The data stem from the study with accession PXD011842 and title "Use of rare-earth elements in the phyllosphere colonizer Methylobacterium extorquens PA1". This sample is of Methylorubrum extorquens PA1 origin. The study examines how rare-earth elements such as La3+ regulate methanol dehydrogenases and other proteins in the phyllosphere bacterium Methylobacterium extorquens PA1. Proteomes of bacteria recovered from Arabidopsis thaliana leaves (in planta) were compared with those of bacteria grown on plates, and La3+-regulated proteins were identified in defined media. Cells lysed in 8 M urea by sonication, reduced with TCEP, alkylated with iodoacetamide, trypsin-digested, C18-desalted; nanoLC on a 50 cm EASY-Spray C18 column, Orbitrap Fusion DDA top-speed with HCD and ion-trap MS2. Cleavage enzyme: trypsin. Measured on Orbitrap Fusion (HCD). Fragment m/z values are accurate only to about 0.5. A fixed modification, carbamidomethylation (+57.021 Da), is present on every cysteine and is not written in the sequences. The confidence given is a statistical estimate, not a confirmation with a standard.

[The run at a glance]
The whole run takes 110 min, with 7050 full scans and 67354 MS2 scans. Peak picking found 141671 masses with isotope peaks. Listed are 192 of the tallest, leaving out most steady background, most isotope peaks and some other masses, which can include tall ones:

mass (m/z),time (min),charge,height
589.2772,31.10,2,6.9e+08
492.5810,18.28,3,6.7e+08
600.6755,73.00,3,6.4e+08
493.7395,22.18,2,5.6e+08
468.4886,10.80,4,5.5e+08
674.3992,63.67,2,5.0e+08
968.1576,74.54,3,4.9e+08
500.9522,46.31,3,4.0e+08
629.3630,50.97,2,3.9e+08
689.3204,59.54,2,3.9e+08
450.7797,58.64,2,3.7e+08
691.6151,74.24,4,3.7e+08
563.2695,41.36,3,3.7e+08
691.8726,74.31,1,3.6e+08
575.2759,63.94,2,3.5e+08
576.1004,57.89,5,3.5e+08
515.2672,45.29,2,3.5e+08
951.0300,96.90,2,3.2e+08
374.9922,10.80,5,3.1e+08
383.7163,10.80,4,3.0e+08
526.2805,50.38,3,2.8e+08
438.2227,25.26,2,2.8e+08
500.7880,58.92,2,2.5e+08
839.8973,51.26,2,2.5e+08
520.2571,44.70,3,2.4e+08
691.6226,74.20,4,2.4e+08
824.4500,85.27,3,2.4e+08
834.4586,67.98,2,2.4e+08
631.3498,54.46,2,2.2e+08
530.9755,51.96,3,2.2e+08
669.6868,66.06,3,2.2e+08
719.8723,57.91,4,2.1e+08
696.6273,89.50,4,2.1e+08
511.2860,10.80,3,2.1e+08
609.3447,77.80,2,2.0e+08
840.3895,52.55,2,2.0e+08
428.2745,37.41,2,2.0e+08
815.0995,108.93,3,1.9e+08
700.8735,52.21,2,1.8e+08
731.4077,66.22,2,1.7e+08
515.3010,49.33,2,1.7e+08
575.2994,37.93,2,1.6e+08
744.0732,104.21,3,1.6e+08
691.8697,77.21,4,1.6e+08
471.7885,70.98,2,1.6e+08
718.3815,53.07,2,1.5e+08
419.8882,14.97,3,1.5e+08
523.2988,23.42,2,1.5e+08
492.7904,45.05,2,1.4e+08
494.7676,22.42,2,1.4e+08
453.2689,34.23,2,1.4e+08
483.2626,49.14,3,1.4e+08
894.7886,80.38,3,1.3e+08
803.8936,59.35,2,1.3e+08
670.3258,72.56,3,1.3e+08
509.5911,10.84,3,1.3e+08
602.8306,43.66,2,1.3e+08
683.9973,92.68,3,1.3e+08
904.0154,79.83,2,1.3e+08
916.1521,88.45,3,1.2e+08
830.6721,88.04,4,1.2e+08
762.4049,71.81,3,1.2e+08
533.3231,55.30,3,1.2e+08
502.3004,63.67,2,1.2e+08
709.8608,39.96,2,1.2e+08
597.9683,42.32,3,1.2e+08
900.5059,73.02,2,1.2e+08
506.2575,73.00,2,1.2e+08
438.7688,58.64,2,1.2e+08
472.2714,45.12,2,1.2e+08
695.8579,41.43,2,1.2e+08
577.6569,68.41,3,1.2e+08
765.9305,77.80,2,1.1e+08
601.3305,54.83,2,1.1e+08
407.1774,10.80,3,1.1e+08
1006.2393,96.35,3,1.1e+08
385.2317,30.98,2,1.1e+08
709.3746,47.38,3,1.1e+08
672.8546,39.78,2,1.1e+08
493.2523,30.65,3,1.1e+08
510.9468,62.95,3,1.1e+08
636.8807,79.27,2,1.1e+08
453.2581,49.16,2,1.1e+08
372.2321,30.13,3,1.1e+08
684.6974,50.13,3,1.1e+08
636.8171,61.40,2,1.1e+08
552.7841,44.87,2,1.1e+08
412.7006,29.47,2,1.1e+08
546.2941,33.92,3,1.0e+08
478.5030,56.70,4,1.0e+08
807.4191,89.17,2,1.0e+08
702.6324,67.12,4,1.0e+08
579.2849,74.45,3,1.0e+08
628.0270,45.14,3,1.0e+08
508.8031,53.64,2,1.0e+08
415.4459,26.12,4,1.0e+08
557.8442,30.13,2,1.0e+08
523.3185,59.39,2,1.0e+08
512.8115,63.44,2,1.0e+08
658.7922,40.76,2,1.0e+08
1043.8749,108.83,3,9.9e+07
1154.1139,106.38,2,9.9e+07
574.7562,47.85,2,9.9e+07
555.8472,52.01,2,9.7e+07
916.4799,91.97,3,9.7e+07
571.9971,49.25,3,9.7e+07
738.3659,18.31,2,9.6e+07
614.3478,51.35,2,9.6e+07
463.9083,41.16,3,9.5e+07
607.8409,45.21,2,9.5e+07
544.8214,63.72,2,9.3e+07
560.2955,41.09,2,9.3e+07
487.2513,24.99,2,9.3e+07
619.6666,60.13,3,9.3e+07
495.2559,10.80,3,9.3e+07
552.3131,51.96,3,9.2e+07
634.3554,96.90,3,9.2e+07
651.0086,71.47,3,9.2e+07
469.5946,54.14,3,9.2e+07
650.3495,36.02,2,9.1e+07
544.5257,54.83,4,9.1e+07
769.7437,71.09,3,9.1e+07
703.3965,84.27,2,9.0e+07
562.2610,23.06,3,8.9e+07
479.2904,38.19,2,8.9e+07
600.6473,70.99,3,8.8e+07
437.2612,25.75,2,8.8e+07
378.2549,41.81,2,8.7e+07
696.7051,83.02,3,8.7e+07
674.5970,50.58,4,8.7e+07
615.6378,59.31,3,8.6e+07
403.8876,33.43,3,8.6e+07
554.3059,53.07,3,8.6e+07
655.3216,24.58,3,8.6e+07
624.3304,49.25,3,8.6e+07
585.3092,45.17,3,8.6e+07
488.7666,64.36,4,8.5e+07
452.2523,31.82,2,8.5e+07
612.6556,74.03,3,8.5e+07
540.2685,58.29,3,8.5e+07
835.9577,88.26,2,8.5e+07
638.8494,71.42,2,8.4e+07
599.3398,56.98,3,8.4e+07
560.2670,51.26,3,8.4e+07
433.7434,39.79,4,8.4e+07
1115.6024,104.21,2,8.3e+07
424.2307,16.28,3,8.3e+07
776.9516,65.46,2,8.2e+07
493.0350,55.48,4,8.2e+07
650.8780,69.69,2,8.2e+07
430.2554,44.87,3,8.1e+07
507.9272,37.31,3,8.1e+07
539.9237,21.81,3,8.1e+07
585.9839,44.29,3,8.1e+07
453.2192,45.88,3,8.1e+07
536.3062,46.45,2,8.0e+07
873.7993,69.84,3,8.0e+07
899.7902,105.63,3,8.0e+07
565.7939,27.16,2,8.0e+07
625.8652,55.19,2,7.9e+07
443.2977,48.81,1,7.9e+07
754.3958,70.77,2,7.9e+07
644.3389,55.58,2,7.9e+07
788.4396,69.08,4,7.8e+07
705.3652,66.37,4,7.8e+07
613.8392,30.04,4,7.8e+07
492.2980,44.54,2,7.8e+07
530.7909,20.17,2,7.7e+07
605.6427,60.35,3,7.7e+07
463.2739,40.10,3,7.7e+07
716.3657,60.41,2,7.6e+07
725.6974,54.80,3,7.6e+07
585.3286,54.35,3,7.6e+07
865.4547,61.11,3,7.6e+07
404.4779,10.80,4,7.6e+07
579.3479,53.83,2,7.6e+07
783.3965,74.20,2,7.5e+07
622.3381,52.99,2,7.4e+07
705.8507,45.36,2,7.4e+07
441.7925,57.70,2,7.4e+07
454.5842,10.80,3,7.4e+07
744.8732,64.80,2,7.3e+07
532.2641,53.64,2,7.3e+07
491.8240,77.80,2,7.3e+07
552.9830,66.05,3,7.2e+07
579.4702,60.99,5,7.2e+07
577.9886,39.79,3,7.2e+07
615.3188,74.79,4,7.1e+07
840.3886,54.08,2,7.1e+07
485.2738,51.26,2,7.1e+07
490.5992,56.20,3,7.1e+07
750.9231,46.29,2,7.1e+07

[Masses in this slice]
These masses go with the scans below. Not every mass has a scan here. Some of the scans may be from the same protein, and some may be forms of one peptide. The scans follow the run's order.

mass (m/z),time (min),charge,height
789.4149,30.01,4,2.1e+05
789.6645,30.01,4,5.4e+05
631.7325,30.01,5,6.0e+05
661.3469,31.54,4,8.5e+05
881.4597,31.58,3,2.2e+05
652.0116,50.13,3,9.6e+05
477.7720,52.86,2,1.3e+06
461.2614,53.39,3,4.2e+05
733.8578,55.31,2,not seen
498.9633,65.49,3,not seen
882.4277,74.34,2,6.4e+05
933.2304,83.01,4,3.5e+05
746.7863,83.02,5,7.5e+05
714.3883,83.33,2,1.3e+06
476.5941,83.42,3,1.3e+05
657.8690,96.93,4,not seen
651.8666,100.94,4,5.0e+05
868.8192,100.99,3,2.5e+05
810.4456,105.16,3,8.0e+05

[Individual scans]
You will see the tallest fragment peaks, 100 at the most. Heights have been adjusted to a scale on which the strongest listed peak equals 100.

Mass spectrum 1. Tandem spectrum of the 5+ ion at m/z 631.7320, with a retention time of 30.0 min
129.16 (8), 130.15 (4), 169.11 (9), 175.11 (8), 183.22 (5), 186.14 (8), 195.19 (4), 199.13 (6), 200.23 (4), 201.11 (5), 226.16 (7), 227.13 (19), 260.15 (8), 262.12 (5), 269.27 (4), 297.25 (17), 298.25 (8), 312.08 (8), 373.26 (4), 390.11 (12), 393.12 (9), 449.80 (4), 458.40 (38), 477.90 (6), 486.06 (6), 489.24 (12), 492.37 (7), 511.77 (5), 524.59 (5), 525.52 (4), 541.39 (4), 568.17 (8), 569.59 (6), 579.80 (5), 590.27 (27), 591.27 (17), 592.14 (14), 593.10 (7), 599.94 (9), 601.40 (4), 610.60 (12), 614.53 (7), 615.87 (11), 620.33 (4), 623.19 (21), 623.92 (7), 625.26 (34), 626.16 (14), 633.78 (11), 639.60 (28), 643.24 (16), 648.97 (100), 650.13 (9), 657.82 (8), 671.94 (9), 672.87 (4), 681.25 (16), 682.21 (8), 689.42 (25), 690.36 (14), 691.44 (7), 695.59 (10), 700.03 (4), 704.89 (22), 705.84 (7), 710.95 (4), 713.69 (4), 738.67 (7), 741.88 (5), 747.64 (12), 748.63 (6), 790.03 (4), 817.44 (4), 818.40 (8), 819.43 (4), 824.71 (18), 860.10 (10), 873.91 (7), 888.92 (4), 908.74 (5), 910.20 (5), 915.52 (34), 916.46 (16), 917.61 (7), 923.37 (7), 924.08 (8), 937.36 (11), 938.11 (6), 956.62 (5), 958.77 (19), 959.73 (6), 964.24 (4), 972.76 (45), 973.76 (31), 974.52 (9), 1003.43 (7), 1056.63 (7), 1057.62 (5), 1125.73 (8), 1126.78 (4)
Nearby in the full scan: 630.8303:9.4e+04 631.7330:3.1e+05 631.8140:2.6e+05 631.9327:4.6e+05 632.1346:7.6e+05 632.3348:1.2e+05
Peaks accounted for:
175.11,y1 +R
390.11,y3 +SQ
489.24,y4 +V
590.27,y5 +T
689.42,y6 +V
818.40,y7 +E
915.52,y8 +P
458.40,y8²⁺
790.03,y16²⁺
873.91,y18²⁺ +PA
938.11,y19²⁺ +K
824.71,b16²⁺
937.36,b19²⁺ +PGA
625.26,b19³⁺
972.76,b20²⁺ +A
648.97,b20³⁺
681.25,b21³⁺ +P
747.64,b23³⁺ +AQ
129.16,a2
704.89,b13²⁺ or b22³⁺
690.36,y6+i
819.43,y7+i
916.46,y8+i
Possible identities:
  VGAERNEAEARPKPAAPGAAPAQPEVTVSQR (confidence 0.99)

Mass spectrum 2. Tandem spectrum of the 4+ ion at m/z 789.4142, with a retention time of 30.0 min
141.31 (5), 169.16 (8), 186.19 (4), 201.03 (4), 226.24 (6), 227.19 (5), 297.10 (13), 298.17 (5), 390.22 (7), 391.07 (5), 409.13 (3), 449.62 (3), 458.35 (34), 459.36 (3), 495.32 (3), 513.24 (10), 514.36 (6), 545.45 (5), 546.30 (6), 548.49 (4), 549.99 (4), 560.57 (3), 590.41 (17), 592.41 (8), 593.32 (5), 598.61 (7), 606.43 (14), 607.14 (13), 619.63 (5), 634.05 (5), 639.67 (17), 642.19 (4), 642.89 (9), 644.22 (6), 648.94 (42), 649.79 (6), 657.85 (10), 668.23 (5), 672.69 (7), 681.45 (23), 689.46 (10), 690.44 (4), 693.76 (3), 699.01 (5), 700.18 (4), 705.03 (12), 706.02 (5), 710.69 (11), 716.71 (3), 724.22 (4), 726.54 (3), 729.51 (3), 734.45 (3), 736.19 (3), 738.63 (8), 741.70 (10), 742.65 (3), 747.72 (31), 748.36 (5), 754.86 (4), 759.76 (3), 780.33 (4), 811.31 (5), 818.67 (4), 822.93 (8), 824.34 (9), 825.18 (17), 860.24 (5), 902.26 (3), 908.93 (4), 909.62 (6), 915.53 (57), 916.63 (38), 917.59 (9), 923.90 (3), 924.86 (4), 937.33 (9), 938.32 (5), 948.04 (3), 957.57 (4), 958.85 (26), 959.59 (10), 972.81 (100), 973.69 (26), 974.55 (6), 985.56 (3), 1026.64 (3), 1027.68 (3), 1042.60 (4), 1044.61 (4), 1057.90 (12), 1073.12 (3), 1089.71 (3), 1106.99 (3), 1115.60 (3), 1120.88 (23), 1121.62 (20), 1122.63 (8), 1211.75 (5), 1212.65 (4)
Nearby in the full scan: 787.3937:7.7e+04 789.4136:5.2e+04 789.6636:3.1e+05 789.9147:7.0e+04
Same neutral mass as scan 1, in a different charge state and at about the same time. Recurring here: scan 1's b20³⁺, b21³⁺, b23³⁺, y3, y5, y6, y8 and y8²⁺.
Peaks accounted for:
390.22,y3 +SQR
590.41,y5 +TV
689.46,y6 +V
915.53,y8 +PE
458.35,y8²⁺
1211.75,y11 +PAQ
606.43,y11²⁺
513.24,b5
592.41,b11²⁺
824.34,b16²⁺
937.33,b19²⁺ +PGA
972.81,b20²⁺ +A
648.94,b20³⁺
681.45,b21³⁺ +P
1120.88,b23²⁺ +AQ
747.72,b23³⁺
822.93,b25³⁺ +PE
495.32,b5-H2O
705.03,b13²⁺ or b22³⁺
690.44,y6+i
916.63,y8+i
1212.65,y11+i
Possible identities:
  VGAERNEAEARPKPAAPGAAPAQPEVTVSQR (confidence 0.99)

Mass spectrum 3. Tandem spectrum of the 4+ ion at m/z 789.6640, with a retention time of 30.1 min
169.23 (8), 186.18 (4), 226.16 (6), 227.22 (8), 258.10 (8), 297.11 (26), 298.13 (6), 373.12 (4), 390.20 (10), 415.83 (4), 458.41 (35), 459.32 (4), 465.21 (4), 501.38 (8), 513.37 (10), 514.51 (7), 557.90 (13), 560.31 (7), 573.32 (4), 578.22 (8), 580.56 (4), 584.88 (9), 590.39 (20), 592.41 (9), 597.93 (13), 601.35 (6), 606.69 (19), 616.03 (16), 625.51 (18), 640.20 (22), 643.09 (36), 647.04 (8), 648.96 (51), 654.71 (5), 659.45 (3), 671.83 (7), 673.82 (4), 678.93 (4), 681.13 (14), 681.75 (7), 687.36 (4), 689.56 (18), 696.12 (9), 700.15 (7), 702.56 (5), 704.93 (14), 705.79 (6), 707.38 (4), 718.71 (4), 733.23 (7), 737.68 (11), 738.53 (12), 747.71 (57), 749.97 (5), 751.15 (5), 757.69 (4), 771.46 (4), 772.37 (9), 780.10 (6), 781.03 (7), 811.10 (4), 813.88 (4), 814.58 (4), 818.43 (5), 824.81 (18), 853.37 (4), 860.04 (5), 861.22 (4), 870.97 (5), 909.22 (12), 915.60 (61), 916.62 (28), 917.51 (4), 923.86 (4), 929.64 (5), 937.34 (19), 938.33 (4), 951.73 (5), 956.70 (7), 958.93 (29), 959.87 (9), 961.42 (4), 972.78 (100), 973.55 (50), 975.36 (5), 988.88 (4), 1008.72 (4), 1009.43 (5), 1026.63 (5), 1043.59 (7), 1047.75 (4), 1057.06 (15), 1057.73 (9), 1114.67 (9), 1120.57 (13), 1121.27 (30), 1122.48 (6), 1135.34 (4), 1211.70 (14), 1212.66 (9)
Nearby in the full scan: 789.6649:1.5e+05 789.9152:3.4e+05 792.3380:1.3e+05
Peaks accounted for:
390.20,y3 +SQR
590.39,y5 +TV
689.56,y6 +V
818.43,y7 +E
915.60,y8 +P
458.41,y8²⁺
1043.59,y9 +Q
1114.67,y10 +A
557.90,y10²⁺
1211.70,y11 +P
606.69,y11²⁺
513.37,b5
956.70,b9
592.41,b11²⁺ +AR
824.81,b16²⁺
937.34,b19²⁺ +PGA
972.78,b20²⁺ +A
648.96,b20³⁺
1120.57,b23²⁺ +PAQ
747.71,b23³⁺
1026.63,y9-NH3
738.53,b7-H2O
704.93,b13²⁺ or b22³⁺
916.62,y8+i
1212.66,y11+i
Possible identities:
  VGAERNEAEARPKPAAPGAAPAQPEVTVSQR selected as M+1 (confidence 0.70)
  VGAERN(deam)EAEARPKPAAPGAAPAQPEVTVSQR (confidence 0.15)

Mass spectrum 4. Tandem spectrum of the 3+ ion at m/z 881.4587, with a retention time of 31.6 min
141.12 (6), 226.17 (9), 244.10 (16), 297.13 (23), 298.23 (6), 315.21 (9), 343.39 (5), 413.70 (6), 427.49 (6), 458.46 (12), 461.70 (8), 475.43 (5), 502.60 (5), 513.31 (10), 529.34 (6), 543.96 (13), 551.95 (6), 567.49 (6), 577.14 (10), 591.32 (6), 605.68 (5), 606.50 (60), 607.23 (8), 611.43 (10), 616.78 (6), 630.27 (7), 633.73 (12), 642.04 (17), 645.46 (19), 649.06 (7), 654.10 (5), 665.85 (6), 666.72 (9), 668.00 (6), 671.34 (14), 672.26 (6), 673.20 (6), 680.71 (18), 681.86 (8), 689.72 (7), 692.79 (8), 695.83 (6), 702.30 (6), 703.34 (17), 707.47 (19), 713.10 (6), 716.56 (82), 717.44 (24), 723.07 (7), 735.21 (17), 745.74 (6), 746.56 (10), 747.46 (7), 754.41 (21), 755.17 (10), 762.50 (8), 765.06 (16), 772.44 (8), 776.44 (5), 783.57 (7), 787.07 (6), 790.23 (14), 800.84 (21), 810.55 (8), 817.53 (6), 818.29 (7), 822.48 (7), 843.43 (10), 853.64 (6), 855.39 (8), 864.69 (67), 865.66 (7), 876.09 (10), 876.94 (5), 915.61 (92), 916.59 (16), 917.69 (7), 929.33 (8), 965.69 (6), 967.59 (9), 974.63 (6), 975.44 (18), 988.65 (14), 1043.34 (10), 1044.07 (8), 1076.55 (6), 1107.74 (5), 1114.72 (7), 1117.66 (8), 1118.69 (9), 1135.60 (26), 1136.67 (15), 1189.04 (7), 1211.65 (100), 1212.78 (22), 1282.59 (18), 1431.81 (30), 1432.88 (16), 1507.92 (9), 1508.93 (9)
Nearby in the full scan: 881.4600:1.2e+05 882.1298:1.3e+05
Relative to scan 1, this peptide measures about 512.27 Da lighter. Recurring here: that scan's y8, y8²⁺ and y16²⁺. Moved by the same mass, divided by the ion's charge: scan 1's b20²⁺ to 716.56 (b15²⁺ here).
Peaks accounted for:
915.61,y8
458.46,y8²⁺
1114.72,y10 +AQ
1211.65,y11 +P
606.50,y11²⁺
1282.59,y12 +A
642.04,y12²⁺
1507.92,y15 +PGA
754.41,y15²⁺
790.23,y16²⁺ +A
843.43,y25³⁺
244.10,b2 +NE
315.21,b3 +A
671.34,b6 +EAR
1135.60,b11
645.46,b13²⁺ +PG
680.71,b14²⁺ +A
1431.81,b15 +A
716.56,b15²⁺
765.06,b16²⁺ +P
864.69,b18²⁺ +AQ
226.17,b2-H2O
297.13,b3-H2O
975.44,b9-H2O
1117.66,b11-H2O
707.47,b15-H2O²⁺
800.84,b17²⁺ or y24³⁺
672.26,b6+i
916.59,y8+i
1136.67,b11+i
1212.78,y11+i
1432.88,b15+i
1508.93,y15+i
Possible identities:
  NEAEARPKPAAPGAAPAQPEVTVSQR (confidence 0.99)

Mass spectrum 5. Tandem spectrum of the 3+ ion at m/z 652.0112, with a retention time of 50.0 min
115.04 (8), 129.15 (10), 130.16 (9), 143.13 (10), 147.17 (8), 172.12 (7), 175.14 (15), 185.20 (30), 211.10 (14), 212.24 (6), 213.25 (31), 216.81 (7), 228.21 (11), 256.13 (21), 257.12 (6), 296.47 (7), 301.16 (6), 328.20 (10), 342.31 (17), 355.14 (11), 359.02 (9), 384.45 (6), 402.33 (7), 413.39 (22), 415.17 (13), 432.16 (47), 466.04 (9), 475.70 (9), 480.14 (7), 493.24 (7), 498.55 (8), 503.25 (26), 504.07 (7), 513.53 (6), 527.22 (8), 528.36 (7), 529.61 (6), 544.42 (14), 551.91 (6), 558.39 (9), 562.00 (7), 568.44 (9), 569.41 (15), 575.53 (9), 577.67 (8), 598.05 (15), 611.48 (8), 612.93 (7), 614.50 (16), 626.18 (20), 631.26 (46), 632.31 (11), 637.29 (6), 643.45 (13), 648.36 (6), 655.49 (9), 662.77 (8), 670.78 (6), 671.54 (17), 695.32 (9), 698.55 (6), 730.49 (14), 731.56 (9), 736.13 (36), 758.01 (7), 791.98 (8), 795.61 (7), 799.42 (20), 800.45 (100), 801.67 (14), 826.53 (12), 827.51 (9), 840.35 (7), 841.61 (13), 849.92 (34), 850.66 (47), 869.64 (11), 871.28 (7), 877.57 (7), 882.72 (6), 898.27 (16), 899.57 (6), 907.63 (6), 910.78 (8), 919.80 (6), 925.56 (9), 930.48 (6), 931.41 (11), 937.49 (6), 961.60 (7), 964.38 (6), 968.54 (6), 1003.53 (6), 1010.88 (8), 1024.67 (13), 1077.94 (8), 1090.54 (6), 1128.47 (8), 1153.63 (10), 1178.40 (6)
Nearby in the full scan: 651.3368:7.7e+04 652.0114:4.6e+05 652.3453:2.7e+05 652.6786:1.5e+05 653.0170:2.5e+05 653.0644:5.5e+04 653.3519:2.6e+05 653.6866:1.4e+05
Peaks accounted for:
175.14,y1 +R
432.16,y3 +PC
503.25,y4 +A
631.26,y5 +Q
730.49,y6 +V
930.48,y8 +EA
1128.47,y10 +VV
671.54,y12²⁺ +GR
736.13,y13²⁺ +E
800.45,y14²⁺ +E
849.92,y15²⁺ +V
143.13,b2 +AA
256.13,b3 +L
355.14,b4 +V
826.53,b8
925.56,b9 +V
1024.67,b10 +V
1153.63,b11 +E
612.93,b12²⁺ +A
415.17,y3-NH3
568.44,b11-H2O²⁺
115.04,a2
228.21,a3
504.07,y4+i
632.31,y5+i
Possible identities:
  AALVEEGRVVEAVQAPCR (confidence 0.99)

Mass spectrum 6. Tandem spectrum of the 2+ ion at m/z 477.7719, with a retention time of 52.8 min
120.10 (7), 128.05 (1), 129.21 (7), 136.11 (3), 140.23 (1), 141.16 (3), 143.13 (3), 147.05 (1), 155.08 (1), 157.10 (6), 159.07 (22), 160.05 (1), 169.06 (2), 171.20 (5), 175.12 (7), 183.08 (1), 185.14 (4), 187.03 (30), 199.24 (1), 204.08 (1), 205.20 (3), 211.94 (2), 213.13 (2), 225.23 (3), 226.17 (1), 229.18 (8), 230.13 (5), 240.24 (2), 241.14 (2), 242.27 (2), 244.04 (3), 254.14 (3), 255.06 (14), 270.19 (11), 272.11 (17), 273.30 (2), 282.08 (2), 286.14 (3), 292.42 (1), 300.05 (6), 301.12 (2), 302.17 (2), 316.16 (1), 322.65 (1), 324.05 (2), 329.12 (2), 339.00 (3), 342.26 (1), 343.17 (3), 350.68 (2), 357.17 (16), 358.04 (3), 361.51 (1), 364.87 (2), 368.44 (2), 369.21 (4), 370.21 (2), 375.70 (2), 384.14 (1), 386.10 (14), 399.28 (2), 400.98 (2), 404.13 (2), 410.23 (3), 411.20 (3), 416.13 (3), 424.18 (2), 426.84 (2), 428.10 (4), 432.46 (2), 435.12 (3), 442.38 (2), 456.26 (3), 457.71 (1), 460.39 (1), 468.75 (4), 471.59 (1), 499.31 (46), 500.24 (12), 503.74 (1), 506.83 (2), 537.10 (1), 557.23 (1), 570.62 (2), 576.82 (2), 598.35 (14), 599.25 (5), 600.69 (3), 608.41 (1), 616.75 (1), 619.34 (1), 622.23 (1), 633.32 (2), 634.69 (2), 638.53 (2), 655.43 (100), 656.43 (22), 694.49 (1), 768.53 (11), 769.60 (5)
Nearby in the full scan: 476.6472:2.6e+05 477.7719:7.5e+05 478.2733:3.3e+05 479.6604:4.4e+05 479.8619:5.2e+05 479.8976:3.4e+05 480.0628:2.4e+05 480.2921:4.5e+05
Peaks accounted for:
175.12,y1 +R
386.10,y3 +NP
499.31,y4 +L
598.35,y5 +V
655.43,y6 +G
768.53,y7 +L
187.03,b2 +DA
300.05,b3 +L
357.17,b4 +G
456.26,b5 +V
157.10,y1-H2O
254.14,y2-H2O
255.06,y2-NH3
369.21,y3-NH3
159.07,a2
272.11,y2 or a3
468.75,p-H2O²⁺
358.04,b4+i
500.24,y4+i
599.25,y5+i
656.43,y6+i
769.60,y7+i
Possible identities:
  DALGVLNPR (confidence 0.99)

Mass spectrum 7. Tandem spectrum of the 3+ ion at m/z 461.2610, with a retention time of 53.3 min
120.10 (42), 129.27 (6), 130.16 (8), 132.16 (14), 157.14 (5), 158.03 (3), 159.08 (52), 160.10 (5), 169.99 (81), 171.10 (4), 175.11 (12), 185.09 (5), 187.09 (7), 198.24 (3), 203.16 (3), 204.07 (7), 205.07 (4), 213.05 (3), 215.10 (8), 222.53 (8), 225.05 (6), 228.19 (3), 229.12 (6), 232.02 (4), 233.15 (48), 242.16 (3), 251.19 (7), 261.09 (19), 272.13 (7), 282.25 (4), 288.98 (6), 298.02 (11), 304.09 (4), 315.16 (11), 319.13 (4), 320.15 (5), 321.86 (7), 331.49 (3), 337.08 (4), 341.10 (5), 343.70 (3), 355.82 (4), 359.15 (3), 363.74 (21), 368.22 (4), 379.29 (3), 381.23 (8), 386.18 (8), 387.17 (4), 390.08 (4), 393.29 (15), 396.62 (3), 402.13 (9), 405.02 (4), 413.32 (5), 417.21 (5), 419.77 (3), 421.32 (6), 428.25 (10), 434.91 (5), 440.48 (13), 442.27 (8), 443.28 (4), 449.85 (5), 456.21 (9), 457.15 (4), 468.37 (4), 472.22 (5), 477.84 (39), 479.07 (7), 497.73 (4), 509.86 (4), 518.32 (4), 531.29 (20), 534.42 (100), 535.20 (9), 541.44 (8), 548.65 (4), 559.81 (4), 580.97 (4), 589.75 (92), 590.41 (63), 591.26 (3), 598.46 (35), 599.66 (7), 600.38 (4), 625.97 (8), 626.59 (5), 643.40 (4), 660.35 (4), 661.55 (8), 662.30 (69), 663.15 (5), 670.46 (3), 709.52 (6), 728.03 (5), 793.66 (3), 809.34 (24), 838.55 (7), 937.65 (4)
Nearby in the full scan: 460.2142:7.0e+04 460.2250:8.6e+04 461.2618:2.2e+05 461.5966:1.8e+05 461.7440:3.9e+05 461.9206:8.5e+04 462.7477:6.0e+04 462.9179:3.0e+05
Peaks accounted for:
175.11,y1 +R
386.18,y4 +PGG
363.74,y7²⁺ +AIR
477.84,y9²⁺ +VE
534.42,y10²⁺ +I
598.46,y11²⁺ +Q
315.16,b2 +WQ
298.02,b2-NH3
428.25,b3 or y8²⁺
159.08,W immonium
Possible identities:
  WQIVEAIRPGGR (confidence 0.99)

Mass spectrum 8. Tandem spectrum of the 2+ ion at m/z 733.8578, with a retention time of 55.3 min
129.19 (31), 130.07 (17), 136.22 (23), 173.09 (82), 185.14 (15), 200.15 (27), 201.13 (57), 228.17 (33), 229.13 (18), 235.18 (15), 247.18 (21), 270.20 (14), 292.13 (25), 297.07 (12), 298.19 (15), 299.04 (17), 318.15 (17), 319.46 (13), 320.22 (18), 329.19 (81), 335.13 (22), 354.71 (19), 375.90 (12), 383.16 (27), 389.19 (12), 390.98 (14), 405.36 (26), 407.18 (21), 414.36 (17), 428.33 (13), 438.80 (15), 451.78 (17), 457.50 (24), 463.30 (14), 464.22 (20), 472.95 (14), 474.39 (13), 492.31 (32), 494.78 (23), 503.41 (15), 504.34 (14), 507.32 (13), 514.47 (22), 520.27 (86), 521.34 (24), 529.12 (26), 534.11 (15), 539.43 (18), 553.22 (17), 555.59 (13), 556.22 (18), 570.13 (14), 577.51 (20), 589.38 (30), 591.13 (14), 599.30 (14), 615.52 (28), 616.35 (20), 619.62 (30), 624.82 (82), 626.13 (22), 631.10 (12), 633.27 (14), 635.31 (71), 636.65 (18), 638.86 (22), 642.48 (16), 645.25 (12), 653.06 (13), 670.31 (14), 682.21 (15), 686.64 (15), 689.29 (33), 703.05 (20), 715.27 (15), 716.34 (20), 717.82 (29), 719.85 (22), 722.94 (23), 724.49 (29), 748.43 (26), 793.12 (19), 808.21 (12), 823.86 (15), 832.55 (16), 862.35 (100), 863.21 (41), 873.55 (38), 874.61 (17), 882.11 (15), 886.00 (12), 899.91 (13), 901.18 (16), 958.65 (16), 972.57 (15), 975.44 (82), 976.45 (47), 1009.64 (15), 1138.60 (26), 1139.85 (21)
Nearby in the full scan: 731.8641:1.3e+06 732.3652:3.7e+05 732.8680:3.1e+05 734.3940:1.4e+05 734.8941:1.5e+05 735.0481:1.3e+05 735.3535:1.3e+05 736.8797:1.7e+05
Peaks accounted for:
335.13,y2 +CR
463.30,y3 +Q
520.27,y4 +G
635.31,y5 +D
748.43,y6 +L
862.35,y7 +N
975.44,y8 +L
1138.60,y9 +Y
201.13,b2 +SI
329.19,b3 +Q
492.31,b4 +Y
832.55,b7 +LNL
318.15,y2-NH3
173.09,a2
464.22,a4
136.22,Y immonium
521.34,y4+i
863.21,y7+i
976.45,y8+i
Possible identities:
  SIQYLNLDGQCR (confidence 0.99)

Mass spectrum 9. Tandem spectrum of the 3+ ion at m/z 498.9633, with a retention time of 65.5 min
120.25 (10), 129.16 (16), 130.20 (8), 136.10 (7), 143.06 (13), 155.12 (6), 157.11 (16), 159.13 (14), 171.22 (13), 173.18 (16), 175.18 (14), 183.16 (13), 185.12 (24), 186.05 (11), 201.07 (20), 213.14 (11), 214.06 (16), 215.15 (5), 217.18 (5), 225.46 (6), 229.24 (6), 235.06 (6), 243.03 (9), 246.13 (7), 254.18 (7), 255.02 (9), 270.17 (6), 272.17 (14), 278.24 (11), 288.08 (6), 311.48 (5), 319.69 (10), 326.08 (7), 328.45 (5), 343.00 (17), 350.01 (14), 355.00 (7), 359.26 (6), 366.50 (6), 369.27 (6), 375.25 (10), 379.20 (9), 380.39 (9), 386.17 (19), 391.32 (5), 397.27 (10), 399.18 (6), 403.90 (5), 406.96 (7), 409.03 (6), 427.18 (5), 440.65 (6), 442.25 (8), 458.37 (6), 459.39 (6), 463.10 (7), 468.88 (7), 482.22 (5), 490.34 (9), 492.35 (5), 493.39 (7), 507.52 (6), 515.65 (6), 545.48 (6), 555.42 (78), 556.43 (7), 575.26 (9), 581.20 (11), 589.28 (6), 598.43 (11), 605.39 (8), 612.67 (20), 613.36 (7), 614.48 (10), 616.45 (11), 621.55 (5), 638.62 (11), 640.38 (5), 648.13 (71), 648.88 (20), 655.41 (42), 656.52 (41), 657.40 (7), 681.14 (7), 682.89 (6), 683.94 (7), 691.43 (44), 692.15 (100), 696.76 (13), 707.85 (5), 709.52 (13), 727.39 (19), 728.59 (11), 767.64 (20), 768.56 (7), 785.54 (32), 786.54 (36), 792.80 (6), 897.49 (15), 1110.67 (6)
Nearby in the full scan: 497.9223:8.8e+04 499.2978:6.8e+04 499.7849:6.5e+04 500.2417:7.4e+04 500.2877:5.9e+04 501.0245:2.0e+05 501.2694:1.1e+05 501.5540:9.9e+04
Against scan 6, this peptide measures about 540.34 Da heavier. The peaks in common include scan 6's y1, y3, y5 and y6. Moved by the same mass: scan 6's b2 to 727.39 (b7 here), b4 to 897.49 (b9 here).
Peaks accounted for:
175.18,y1 +R
386.17,y3 +NP
598.43,y5 +VL
655.41,y6 +G
1110.67,y10
648.13,y12²⁺ +AL
691.43,y13²⁺ +S
201.07,b2 +LS
727.39,b7
897.49,b9 +LG
555.42,b11²⁺ +VL
157.11,y1-H2O
183.16,b2-H2O
173.18,a2
272.17,y2 or b3
612.67,y11²⁺ or b12²⁺
728.59,b7+i
Possible identities:
  LSALRDALGVLNPR (confidence 0.99)

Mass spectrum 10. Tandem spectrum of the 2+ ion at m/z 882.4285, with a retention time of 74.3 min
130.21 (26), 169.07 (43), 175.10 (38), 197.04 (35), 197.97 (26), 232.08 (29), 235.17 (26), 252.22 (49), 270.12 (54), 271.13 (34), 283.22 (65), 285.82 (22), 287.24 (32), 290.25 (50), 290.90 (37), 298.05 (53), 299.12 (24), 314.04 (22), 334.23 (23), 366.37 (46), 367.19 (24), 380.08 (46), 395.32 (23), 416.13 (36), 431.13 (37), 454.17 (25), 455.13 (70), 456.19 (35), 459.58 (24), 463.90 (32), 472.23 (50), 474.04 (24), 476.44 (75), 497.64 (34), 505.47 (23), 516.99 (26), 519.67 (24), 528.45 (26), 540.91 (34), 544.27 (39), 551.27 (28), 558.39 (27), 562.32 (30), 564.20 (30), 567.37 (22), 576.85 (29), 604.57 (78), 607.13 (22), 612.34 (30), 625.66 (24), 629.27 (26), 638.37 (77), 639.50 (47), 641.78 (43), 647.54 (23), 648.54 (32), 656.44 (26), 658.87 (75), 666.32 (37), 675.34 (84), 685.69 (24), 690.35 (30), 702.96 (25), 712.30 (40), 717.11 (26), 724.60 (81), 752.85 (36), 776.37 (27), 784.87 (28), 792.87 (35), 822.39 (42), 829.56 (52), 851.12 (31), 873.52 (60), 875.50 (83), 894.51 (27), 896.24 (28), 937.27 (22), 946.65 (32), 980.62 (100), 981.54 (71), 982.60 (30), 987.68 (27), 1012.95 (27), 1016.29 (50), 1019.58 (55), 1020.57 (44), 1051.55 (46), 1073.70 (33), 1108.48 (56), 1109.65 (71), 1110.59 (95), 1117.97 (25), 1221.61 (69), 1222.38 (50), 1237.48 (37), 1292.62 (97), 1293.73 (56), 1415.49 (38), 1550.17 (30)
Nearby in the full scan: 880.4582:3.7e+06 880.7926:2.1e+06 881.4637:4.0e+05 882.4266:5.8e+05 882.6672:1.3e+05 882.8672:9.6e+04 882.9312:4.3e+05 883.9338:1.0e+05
Peaks accounted for:
290.25,y2 +RD
675.34,y5 +AQW
822.39,y6 +F
980.62,y8 +SA
1108.48,y9 +Q
1221.61,y10 +L
1292.62,y11 +A
472.23,b6
656.44,b8 +AL
454.17,b6-H2O
873.52,p-H2O²⁺
981.54,y8+i
1293.73,y11+i
Possible identities:
  GSAGAQALQSAFAQWRD (confidence 0.99)

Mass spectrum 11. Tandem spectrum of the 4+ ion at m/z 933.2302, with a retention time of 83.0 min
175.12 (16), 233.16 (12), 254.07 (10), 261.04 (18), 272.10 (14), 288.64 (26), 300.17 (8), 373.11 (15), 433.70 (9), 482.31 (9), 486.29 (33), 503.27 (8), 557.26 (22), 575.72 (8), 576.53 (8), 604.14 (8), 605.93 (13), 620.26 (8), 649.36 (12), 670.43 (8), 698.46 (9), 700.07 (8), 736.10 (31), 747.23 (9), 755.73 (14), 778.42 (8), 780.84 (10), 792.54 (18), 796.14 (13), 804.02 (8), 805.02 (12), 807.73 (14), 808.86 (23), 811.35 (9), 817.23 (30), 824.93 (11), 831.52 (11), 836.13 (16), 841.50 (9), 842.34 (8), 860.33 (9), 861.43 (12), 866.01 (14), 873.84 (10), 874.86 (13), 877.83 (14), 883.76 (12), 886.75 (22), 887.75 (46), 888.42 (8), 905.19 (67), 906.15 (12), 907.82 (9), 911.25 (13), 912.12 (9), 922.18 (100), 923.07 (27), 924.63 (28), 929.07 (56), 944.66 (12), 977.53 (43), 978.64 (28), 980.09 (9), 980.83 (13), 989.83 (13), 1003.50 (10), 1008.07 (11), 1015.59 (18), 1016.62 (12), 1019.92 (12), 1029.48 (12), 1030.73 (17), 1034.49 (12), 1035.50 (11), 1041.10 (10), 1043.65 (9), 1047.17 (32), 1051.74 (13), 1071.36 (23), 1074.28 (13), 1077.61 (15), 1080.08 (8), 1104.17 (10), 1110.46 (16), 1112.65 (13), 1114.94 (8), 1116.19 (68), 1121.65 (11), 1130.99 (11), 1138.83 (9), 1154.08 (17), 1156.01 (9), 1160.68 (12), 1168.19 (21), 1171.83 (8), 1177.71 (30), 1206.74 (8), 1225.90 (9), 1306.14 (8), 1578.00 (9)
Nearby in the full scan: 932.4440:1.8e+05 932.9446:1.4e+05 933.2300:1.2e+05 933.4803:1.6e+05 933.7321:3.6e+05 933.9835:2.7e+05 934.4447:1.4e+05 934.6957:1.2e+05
Peaks accounted for:
175.12,y1 +R
736.10,y13²⁺
792.54,y14²⁺ +L
836.13,y15²⁺ +S
922.18,y17²⁺ +AT
1047.17,y19²⁺ +HI
1160.68,y21²⁺ +VQ
977.53,y26³⁺
1116.19,y30³⁺
1177.71,y32³⁺ +AL
272.10,b3 +ISA
888.42,b16²⁺
944.66,b17²⁺ +I
980.09,b18²⁺ +A
1030.73,b19²⁺ +T
1074.28,b20²⁺ +S
905.19,b26³⁺
1578.00,b30²⁺
254.07,b3-H2O
482.31,b5-H2O
929.07,p-H2O⁴⁺
Possible identities:
  ISALDEGDLRPDQVQHIATSLGVPAQDVIDMNRR (confidence 0.99)

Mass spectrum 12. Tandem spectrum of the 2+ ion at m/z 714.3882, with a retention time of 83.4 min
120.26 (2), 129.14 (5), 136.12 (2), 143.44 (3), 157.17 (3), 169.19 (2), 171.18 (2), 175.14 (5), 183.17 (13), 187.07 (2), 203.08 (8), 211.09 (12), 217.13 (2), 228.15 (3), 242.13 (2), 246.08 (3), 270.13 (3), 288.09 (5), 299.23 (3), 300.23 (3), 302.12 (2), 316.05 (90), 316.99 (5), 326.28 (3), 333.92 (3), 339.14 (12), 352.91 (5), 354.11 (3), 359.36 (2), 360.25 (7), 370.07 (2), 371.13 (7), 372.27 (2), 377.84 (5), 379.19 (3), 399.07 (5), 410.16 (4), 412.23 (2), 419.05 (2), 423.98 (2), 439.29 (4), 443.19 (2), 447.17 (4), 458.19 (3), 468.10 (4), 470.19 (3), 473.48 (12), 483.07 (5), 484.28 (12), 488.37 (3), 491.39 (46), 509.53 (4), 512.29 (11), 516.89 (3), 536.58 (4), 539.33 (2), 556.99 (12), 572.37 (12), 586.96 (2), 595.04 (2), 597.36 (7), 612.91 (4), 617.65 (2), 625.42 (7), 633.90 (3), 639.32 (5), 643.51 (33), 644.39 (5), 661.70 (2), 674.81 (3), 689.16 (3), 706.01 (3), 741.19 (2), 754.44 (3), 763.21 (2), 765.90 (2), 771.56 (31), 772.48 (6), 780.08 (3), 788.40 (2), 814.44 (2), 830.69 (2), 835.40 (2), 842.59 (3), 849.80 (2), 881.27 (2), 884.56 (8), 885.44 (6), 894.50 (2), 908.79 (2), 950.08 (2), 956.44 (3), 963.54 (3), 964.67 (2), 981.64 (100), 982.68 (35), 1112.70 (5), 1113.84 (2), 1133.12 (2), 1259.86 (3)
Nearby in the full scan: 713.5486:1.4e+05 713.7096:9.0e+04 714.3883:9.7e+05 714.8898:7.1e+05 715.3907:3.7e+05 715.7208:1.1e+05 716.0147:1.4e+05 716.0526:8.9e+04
Peaks accounted for:
360.25,y3 +NAR
473.48,y4 +L
572.37,y5 +V
643.51,y6 +A
771.56,y7 +Q
884.56,y8 +L
981.64,y9 +P
491.39,y9²⁺
1112.70,y10 +M
556.99,y10²⁺
203.08,b2 +SD
316.05,b3 +L
447.17,b4 +M
157.17,y1-H2O
228.15,y2-H2O
754.44,y7-NH3
639.32,b6-H2O
644.39,y6+i
772.48,y7+i
885.44,y8+i
982.68,y9+i
1113.84,y10+i
Possible identities:
  SDLMPLQAVLNAR (confidence 0.99)

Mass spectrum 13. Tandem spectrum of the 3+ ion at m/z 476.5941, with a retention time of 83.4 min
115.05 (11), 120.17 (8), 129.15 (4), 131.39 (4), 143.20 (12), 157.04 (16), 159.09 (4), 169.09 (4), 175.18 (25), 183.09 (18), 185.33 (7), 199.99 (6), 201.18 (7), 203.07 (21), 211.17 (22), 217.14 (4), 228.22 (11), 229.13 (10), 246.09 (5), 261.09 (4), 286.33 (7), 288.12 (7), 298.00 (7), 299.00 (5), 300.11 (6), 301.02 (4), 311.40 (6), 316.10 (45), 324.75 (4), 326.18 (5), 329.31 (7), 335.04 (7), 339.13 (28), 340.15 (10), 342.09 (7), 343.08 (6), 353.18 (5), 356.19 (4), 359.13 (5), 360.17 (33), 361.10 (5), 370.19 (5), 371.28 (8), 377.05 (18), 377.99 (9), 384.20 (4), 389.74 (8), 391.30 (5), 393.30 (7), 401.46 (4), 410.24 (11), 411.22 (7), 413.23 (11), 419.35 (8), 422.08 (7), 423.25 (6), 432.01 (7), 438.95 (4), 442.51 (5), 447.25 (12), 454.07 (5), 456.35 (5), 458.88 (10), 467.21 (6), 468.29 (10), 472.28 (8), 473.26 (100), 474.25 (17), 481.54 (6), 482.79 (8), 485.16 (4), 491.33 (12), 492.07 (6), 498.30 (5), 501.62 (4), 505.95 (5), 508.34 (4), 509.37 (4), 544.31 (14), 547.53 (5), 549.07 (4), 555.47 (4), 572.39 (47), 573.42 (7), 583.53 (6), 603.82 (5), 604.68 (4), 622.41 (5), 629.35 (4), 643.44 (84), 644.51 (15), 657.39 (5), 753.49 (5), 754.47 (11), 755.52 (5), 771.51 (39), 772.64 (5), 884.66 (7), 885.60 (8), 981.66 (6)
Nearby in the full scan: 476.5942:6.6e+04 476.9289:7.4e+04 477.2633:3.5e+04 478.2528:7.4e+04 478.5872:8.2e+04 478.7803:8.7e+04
The same neutral mass as scan 12, at another charge and at about the same time. The peaks in common include that scan's y3, y4, y5, y6, y7, y8, y9 and y9²⁺.
Peaks accounted for:
175.18,y1 +R
360.17,y3 +NA
473.26,y4 +L
572.39,y5 +V
643.44,y6 +A
771.51,y7 +Q
884.66,y8 +L
981.66,y9 +P
491.33,y9²⁺
203.07,b2 +SD
316.10,b3 +L
447.25,b4 +M
544.31,b5 +P
657.39,b6 +L
228.22,y2-H2O
754.47,y7-NH3
361.10,y3+i
474.25,y4+i
573.42,y5+i
644.51,y6+i
755.52,y7-NH3+i
772.64,y7+i
Possible identities:
  SDLMPLQAVLNAR (confidence 0.99)

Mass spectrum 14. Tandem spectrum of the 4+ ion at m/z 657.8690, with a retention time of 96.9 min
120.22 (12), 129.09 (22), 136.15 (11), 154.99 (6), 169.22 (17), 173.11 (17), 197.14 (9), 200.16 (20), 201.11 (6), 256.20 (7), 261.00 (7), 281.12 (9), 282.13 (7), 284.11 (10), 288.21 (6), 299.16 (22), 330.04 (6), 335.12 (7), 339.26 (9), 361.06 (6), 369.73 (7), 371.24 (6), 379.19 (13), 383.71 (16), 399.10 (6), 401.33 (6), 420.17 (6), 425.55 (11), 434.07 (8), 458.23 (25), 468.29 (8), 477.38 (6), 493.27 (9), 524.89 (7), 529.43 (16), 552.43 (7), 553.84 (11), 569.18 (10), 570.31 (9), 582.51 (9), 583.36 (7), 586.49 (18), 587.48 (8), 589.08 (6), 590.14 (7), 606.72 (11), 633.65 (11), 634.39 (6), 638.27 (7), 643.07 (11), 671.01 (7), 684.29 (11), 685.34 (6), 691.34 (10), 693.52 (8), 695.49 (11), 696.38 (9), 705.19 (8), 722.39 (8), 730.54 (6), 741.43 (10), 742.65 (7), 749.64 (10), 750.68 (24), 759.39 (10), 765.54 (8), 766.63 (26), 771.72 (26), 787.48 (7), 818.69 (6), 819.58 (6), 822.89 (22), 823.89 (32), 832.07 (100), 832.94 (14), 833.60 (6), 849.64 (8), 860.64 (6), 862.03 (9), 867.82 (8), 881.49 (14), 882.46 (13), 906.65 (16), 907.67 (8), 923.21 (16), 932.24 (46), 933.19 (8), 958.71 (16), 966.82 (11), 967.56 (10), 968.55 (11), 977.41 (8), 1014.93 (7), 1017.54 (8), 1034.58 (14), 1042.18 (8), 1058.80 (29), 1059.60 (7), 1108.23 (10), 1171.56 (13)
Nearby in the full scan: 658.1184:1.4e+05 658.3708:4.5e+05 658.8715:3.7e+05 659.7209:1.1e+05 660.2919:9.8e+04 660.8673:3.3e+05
Peaks accounted for:
288.21,y2 +LR
401.33,y3 +L
458.23,y4 +G
529.43,y5 +A
759.39,y7 +TE
906.65,y8 +F
1034.58,y9 +Q
1171.56,y10 +H
586.49,y10²⁺
643.07,y11²⁺ +L
693.52,y12²⁺ +T
750.68,y13²⁺ +N
832.07,y14²⁺ +Y
881.49,y15²⁺ +V
932.24,y16²⁺ +T
967.56,y17²⁺ +A
200.16,b2 +AK
299.16,b3 +V
582.51,b6 +PVS
695.49,b7 +L
766.63,b8 +A
383.71,b8²⁺
966.82,b10 +TV
862.03,b16²⁺
1017.54,y9-NH3
281.12,b3-H2O
379.19,b4-NH3
477.38,b5-H2O
849.64,b9-H2O
741.43,y7-H2O or y13-H2O²⁺
120.22,F immonium
136.15,Y immonium
907.67,y8+i
Possible identities:
  AKVPVSLATVYNTLHQFTEAGLLR (confidence 0.99)

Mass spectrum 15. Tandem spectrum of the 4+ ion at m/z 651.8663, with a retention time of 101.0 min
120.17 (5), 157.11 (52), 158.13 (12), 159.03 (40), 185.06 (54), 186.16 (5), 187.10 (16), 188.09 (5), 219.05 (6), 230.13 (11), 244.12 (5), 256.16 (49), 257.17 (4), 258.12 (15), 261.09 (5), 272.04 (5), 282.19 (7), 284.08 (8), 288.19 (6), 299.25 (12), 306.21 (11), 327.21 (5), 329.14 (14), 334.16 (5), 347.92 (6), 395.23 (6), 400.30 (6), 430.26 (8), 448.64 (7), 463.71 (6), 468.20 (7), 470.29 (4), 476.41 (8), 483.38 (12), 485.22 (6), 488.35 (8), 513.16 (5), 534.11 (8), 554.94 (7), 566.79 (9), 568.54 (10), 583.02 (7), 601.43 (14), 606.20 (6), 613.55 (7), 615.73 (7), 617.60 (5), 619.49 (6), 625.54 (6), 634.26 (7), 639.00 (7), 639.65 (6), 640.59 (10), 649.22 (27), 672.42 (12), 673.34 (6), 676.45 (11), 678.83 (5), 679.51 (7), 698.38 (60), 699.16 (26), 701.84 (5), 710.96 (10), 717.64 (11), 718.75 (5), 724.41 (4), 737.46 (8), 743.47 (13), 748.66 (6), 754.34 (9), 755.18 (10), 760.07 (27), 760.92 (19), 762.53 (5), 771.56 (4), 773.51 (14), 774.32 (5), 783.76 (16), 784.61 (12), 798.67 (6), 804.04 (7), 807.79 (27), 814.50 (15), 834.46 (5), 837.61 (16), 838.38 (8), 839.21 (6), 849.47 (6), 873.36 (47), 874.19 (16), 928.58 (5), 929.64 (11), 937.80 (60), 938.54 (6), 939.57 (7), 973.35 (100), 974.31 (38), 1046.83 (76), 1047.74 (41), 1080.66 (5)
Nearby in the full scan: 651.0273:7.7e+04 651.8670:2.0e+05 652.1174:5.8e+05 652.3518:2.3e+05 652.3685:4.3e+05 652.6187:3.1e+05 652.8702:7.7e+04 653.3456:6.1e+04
Peaks accounted for:
488.35,y4
601.43,y5 +I
672.42,y6 +A
743.47,y7 +A
814.50,y8 +A
929.64,y9 +D
534.11,y10²⁺ +H
773.51,y14²⁺
837.61,y15²⁺ +Q
873.36,y16²⁺ +A
937.80,y17²⁺ +E
973.35,y18²⁺ +A
649.22,y18³⁺
1046.83,y19²⁺ +F
698.38,y19³⁺
783.76,y21³⁺ +AW
807.79,y22³⁺ +A
185.06,b2 +AL
256.16,b3 +A
327.21,b4 +A
513.16,b5 +W
244.12,y2-H2O
470.29,y4-H2O
299.25,a4
157.11,a2 or y1-H2O
120.17,F immonium
159.03,W immonium
673.34,y6+i
Possible identities:
  ALAAWFAEAQLRPLHDAAAILLSR (confidence 0.99)

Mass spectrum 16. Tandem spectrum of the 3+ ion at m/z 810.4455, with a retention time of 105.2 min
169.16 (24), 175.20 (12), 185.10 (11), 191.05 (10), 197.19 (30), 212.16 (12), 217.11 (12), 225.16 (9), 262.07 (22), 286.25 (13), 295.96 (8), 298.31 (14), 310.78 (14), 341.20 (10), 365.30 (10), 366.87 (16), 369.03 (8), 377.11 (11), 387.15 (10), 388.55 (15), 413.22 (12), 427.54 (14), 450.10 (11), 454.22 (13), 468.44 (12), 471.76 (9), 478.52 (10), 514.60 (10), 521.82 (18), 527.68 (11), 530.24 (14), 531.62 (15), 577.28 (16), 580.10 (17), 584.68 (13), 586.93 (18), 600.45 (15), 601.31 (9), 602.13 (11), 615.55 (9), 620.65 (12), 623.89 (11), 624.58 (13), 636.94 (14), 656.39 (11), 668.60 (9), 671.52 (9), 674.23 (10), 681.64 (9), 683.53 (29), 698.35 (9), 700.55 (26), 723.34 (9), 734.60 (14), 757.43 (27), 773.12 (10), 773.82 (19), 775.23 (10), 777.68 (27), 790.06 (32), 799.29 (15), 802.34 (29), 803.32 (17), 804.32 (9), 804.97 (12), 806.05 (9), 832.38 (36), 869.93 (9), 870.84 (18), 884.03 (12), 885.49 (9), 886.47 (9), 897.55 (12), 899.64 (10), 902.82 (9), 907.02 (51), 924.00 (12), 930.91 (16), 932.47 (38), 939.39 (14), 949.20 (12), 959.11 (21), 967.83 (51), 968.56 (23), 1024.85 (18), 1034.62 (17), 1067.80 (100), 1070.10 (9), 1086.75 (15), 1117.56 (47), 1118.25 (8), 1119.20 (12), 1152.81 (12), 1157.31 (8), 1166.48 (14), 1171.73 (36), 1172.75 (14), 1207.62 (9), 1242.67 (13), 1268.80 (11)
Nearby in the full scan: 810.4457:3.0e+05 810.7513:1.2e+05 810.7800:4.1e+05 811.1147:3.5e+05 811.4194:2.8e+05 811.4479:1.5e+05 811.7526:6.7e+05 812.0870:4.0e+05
Compared with scan 14, this peptide measures about 199.13 Da lighter. Shared peaks include scan 14's y9, y10, y14²⁺, y16²⁺ and y17²⁺.
Peaks accounted for:
175.20,y1 +R
1034.62,y9
1171.73,y10 +H
832.38,y14²⁺
932.47,y16²⁺ +TV
967.83,y17²⁺ +A
1067.80,y19²⁺ +SL
1117.56,y20²⁺ +V
197.19,b2 +VP
698.35,b13²⁺
886.47,b16²⁺ +QFT
365.30,b4-H2O
169.16,a2
1172.75,y10+i
Possible identities:
  VPVSLATVYNTLHQFTEAGLLR (confidence 0.70)

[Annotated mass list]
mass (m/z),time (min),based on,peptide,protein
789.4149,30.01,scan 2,VGAERNEAEARPKPAAPGAAPAQPEVTVSQR,Histidine kinase (A0AAX3WL86)
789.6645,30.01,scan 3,VGAERNEAEARPKPAAPGAAPAQPEVTVSQR selected as M+1 (modification uncertain),Histidine kinase (A0AAX3WL86)
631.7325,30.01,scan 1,VGAERNEAEARPKPAAPGAAPAQPEVTVSQR,Histidine kinase (A0AAX3WL86)
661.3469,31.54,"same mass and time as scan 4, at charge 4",NEAEARPKPAAPGAAPAQPEVTVSQR,Histidine kinase (A0AAX3WL86)
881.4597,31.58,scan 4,NEAEARPKPAAPGAAPAQPEVTVSQR,Histidine kinase (A0AAX3WL86)
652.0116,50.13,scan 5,AALVEEGRVVEAVQAPCR,Conserved protein (Orf9) involved in biosynthesis of tetrahydromethanopterin (A0A2N9AU38)
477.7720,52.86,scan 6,DALGVLNPR,rpoH
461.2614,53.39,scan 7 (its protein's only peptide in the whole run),WQIVEAIRPGGR,DUF1499 domain-containing protein (A0A1S1PBY1) (rests on one peptide)
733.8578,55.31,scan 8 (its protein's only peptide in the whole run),SIQYLNLDGQCR,Uncharacterized protein (A0AAX3WG72) (rests on one peptide)
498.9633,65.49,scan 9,LSALRDALGVLNPR,rpoH
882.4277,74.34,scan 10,GSAGAQALQSAFAQWRD,Histidine kinase (A0AAX3WL86)
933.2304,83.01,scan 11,ISALDEGDLRPDQVQHIATSLGVPAQDVIDMNRR,rpoH
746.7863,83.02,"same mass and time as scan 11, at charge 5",ISALDEGDLRPDQVQHIATSLGVPAQDVIDMNRR,rpoH
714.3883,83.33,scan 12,SDLMPLQAVLNAR,Ferric uptake regulation protein (A0A1S1P7Y8)
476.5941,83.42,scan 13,SDLMPLQAVLNAR,Ferric uptake regulation protein (A0A1S1P7Y8)
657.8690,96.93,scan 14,AKVPVSLATVYNTLHQFTEAGLLR,Ferric uptake regulation protein (A0A1S1P7Y8)
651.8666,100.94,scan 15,ALAAWFAEAQLRPLHDAAAILLSR,Conserved protein (Orf9) involved in biosynthesis of tetrahydromethanopterin (A0A2N9AU38)
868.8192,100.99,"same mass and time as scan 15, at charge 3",ALAAWFAEAQLRPLHDAAAILLSR,Conserved protein (Orf9) involved in biosynthesis of tetrahydromethanopterin (A0A2N9AU38)
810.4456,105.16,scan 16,VPVSLATVYNTLHQFTEAGLLR (uncertain),"Ferric uptake regulation protein (A0A1S1P7Y8), if the peptide is right"

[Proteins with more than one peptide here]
- Scans 1, 2, 3, 4 and 10: 3 peptides of Histidine kinase (KEC54_05010, A0AAX3WL86, Methylorubrum extorquens). These scans cover residues 284-314 and 476-492 of its 492 residues.
- Scans 5 and 15: 2 peptides of Conserved protein (Orf9) involved in biosynthesis of tetrahydromethanopterin (TK0001_4138, A0A2N9AU38, Methylorubrum extorquens). These scans cover residues 20-37 and 259-282 of its 344 residues.
- Scans 6, 9 and 11: 3 peptides of RNA polymerase sigma factor RpoH (rpoH, A0A1S1NZY0, Methylorubrum extorquens). These scans cover residues 144-177 and 221-234 of its 297 residues.
- Scans 12, 13 and 14: 2 peptides of Ferric uptake regulation protein (BK022_06500, A0A1S1P7Y8, Methylorubrum extorquens). These scans cover residues 2-14 and 74-97 of its 166 residues. Scan 16 may belong here too.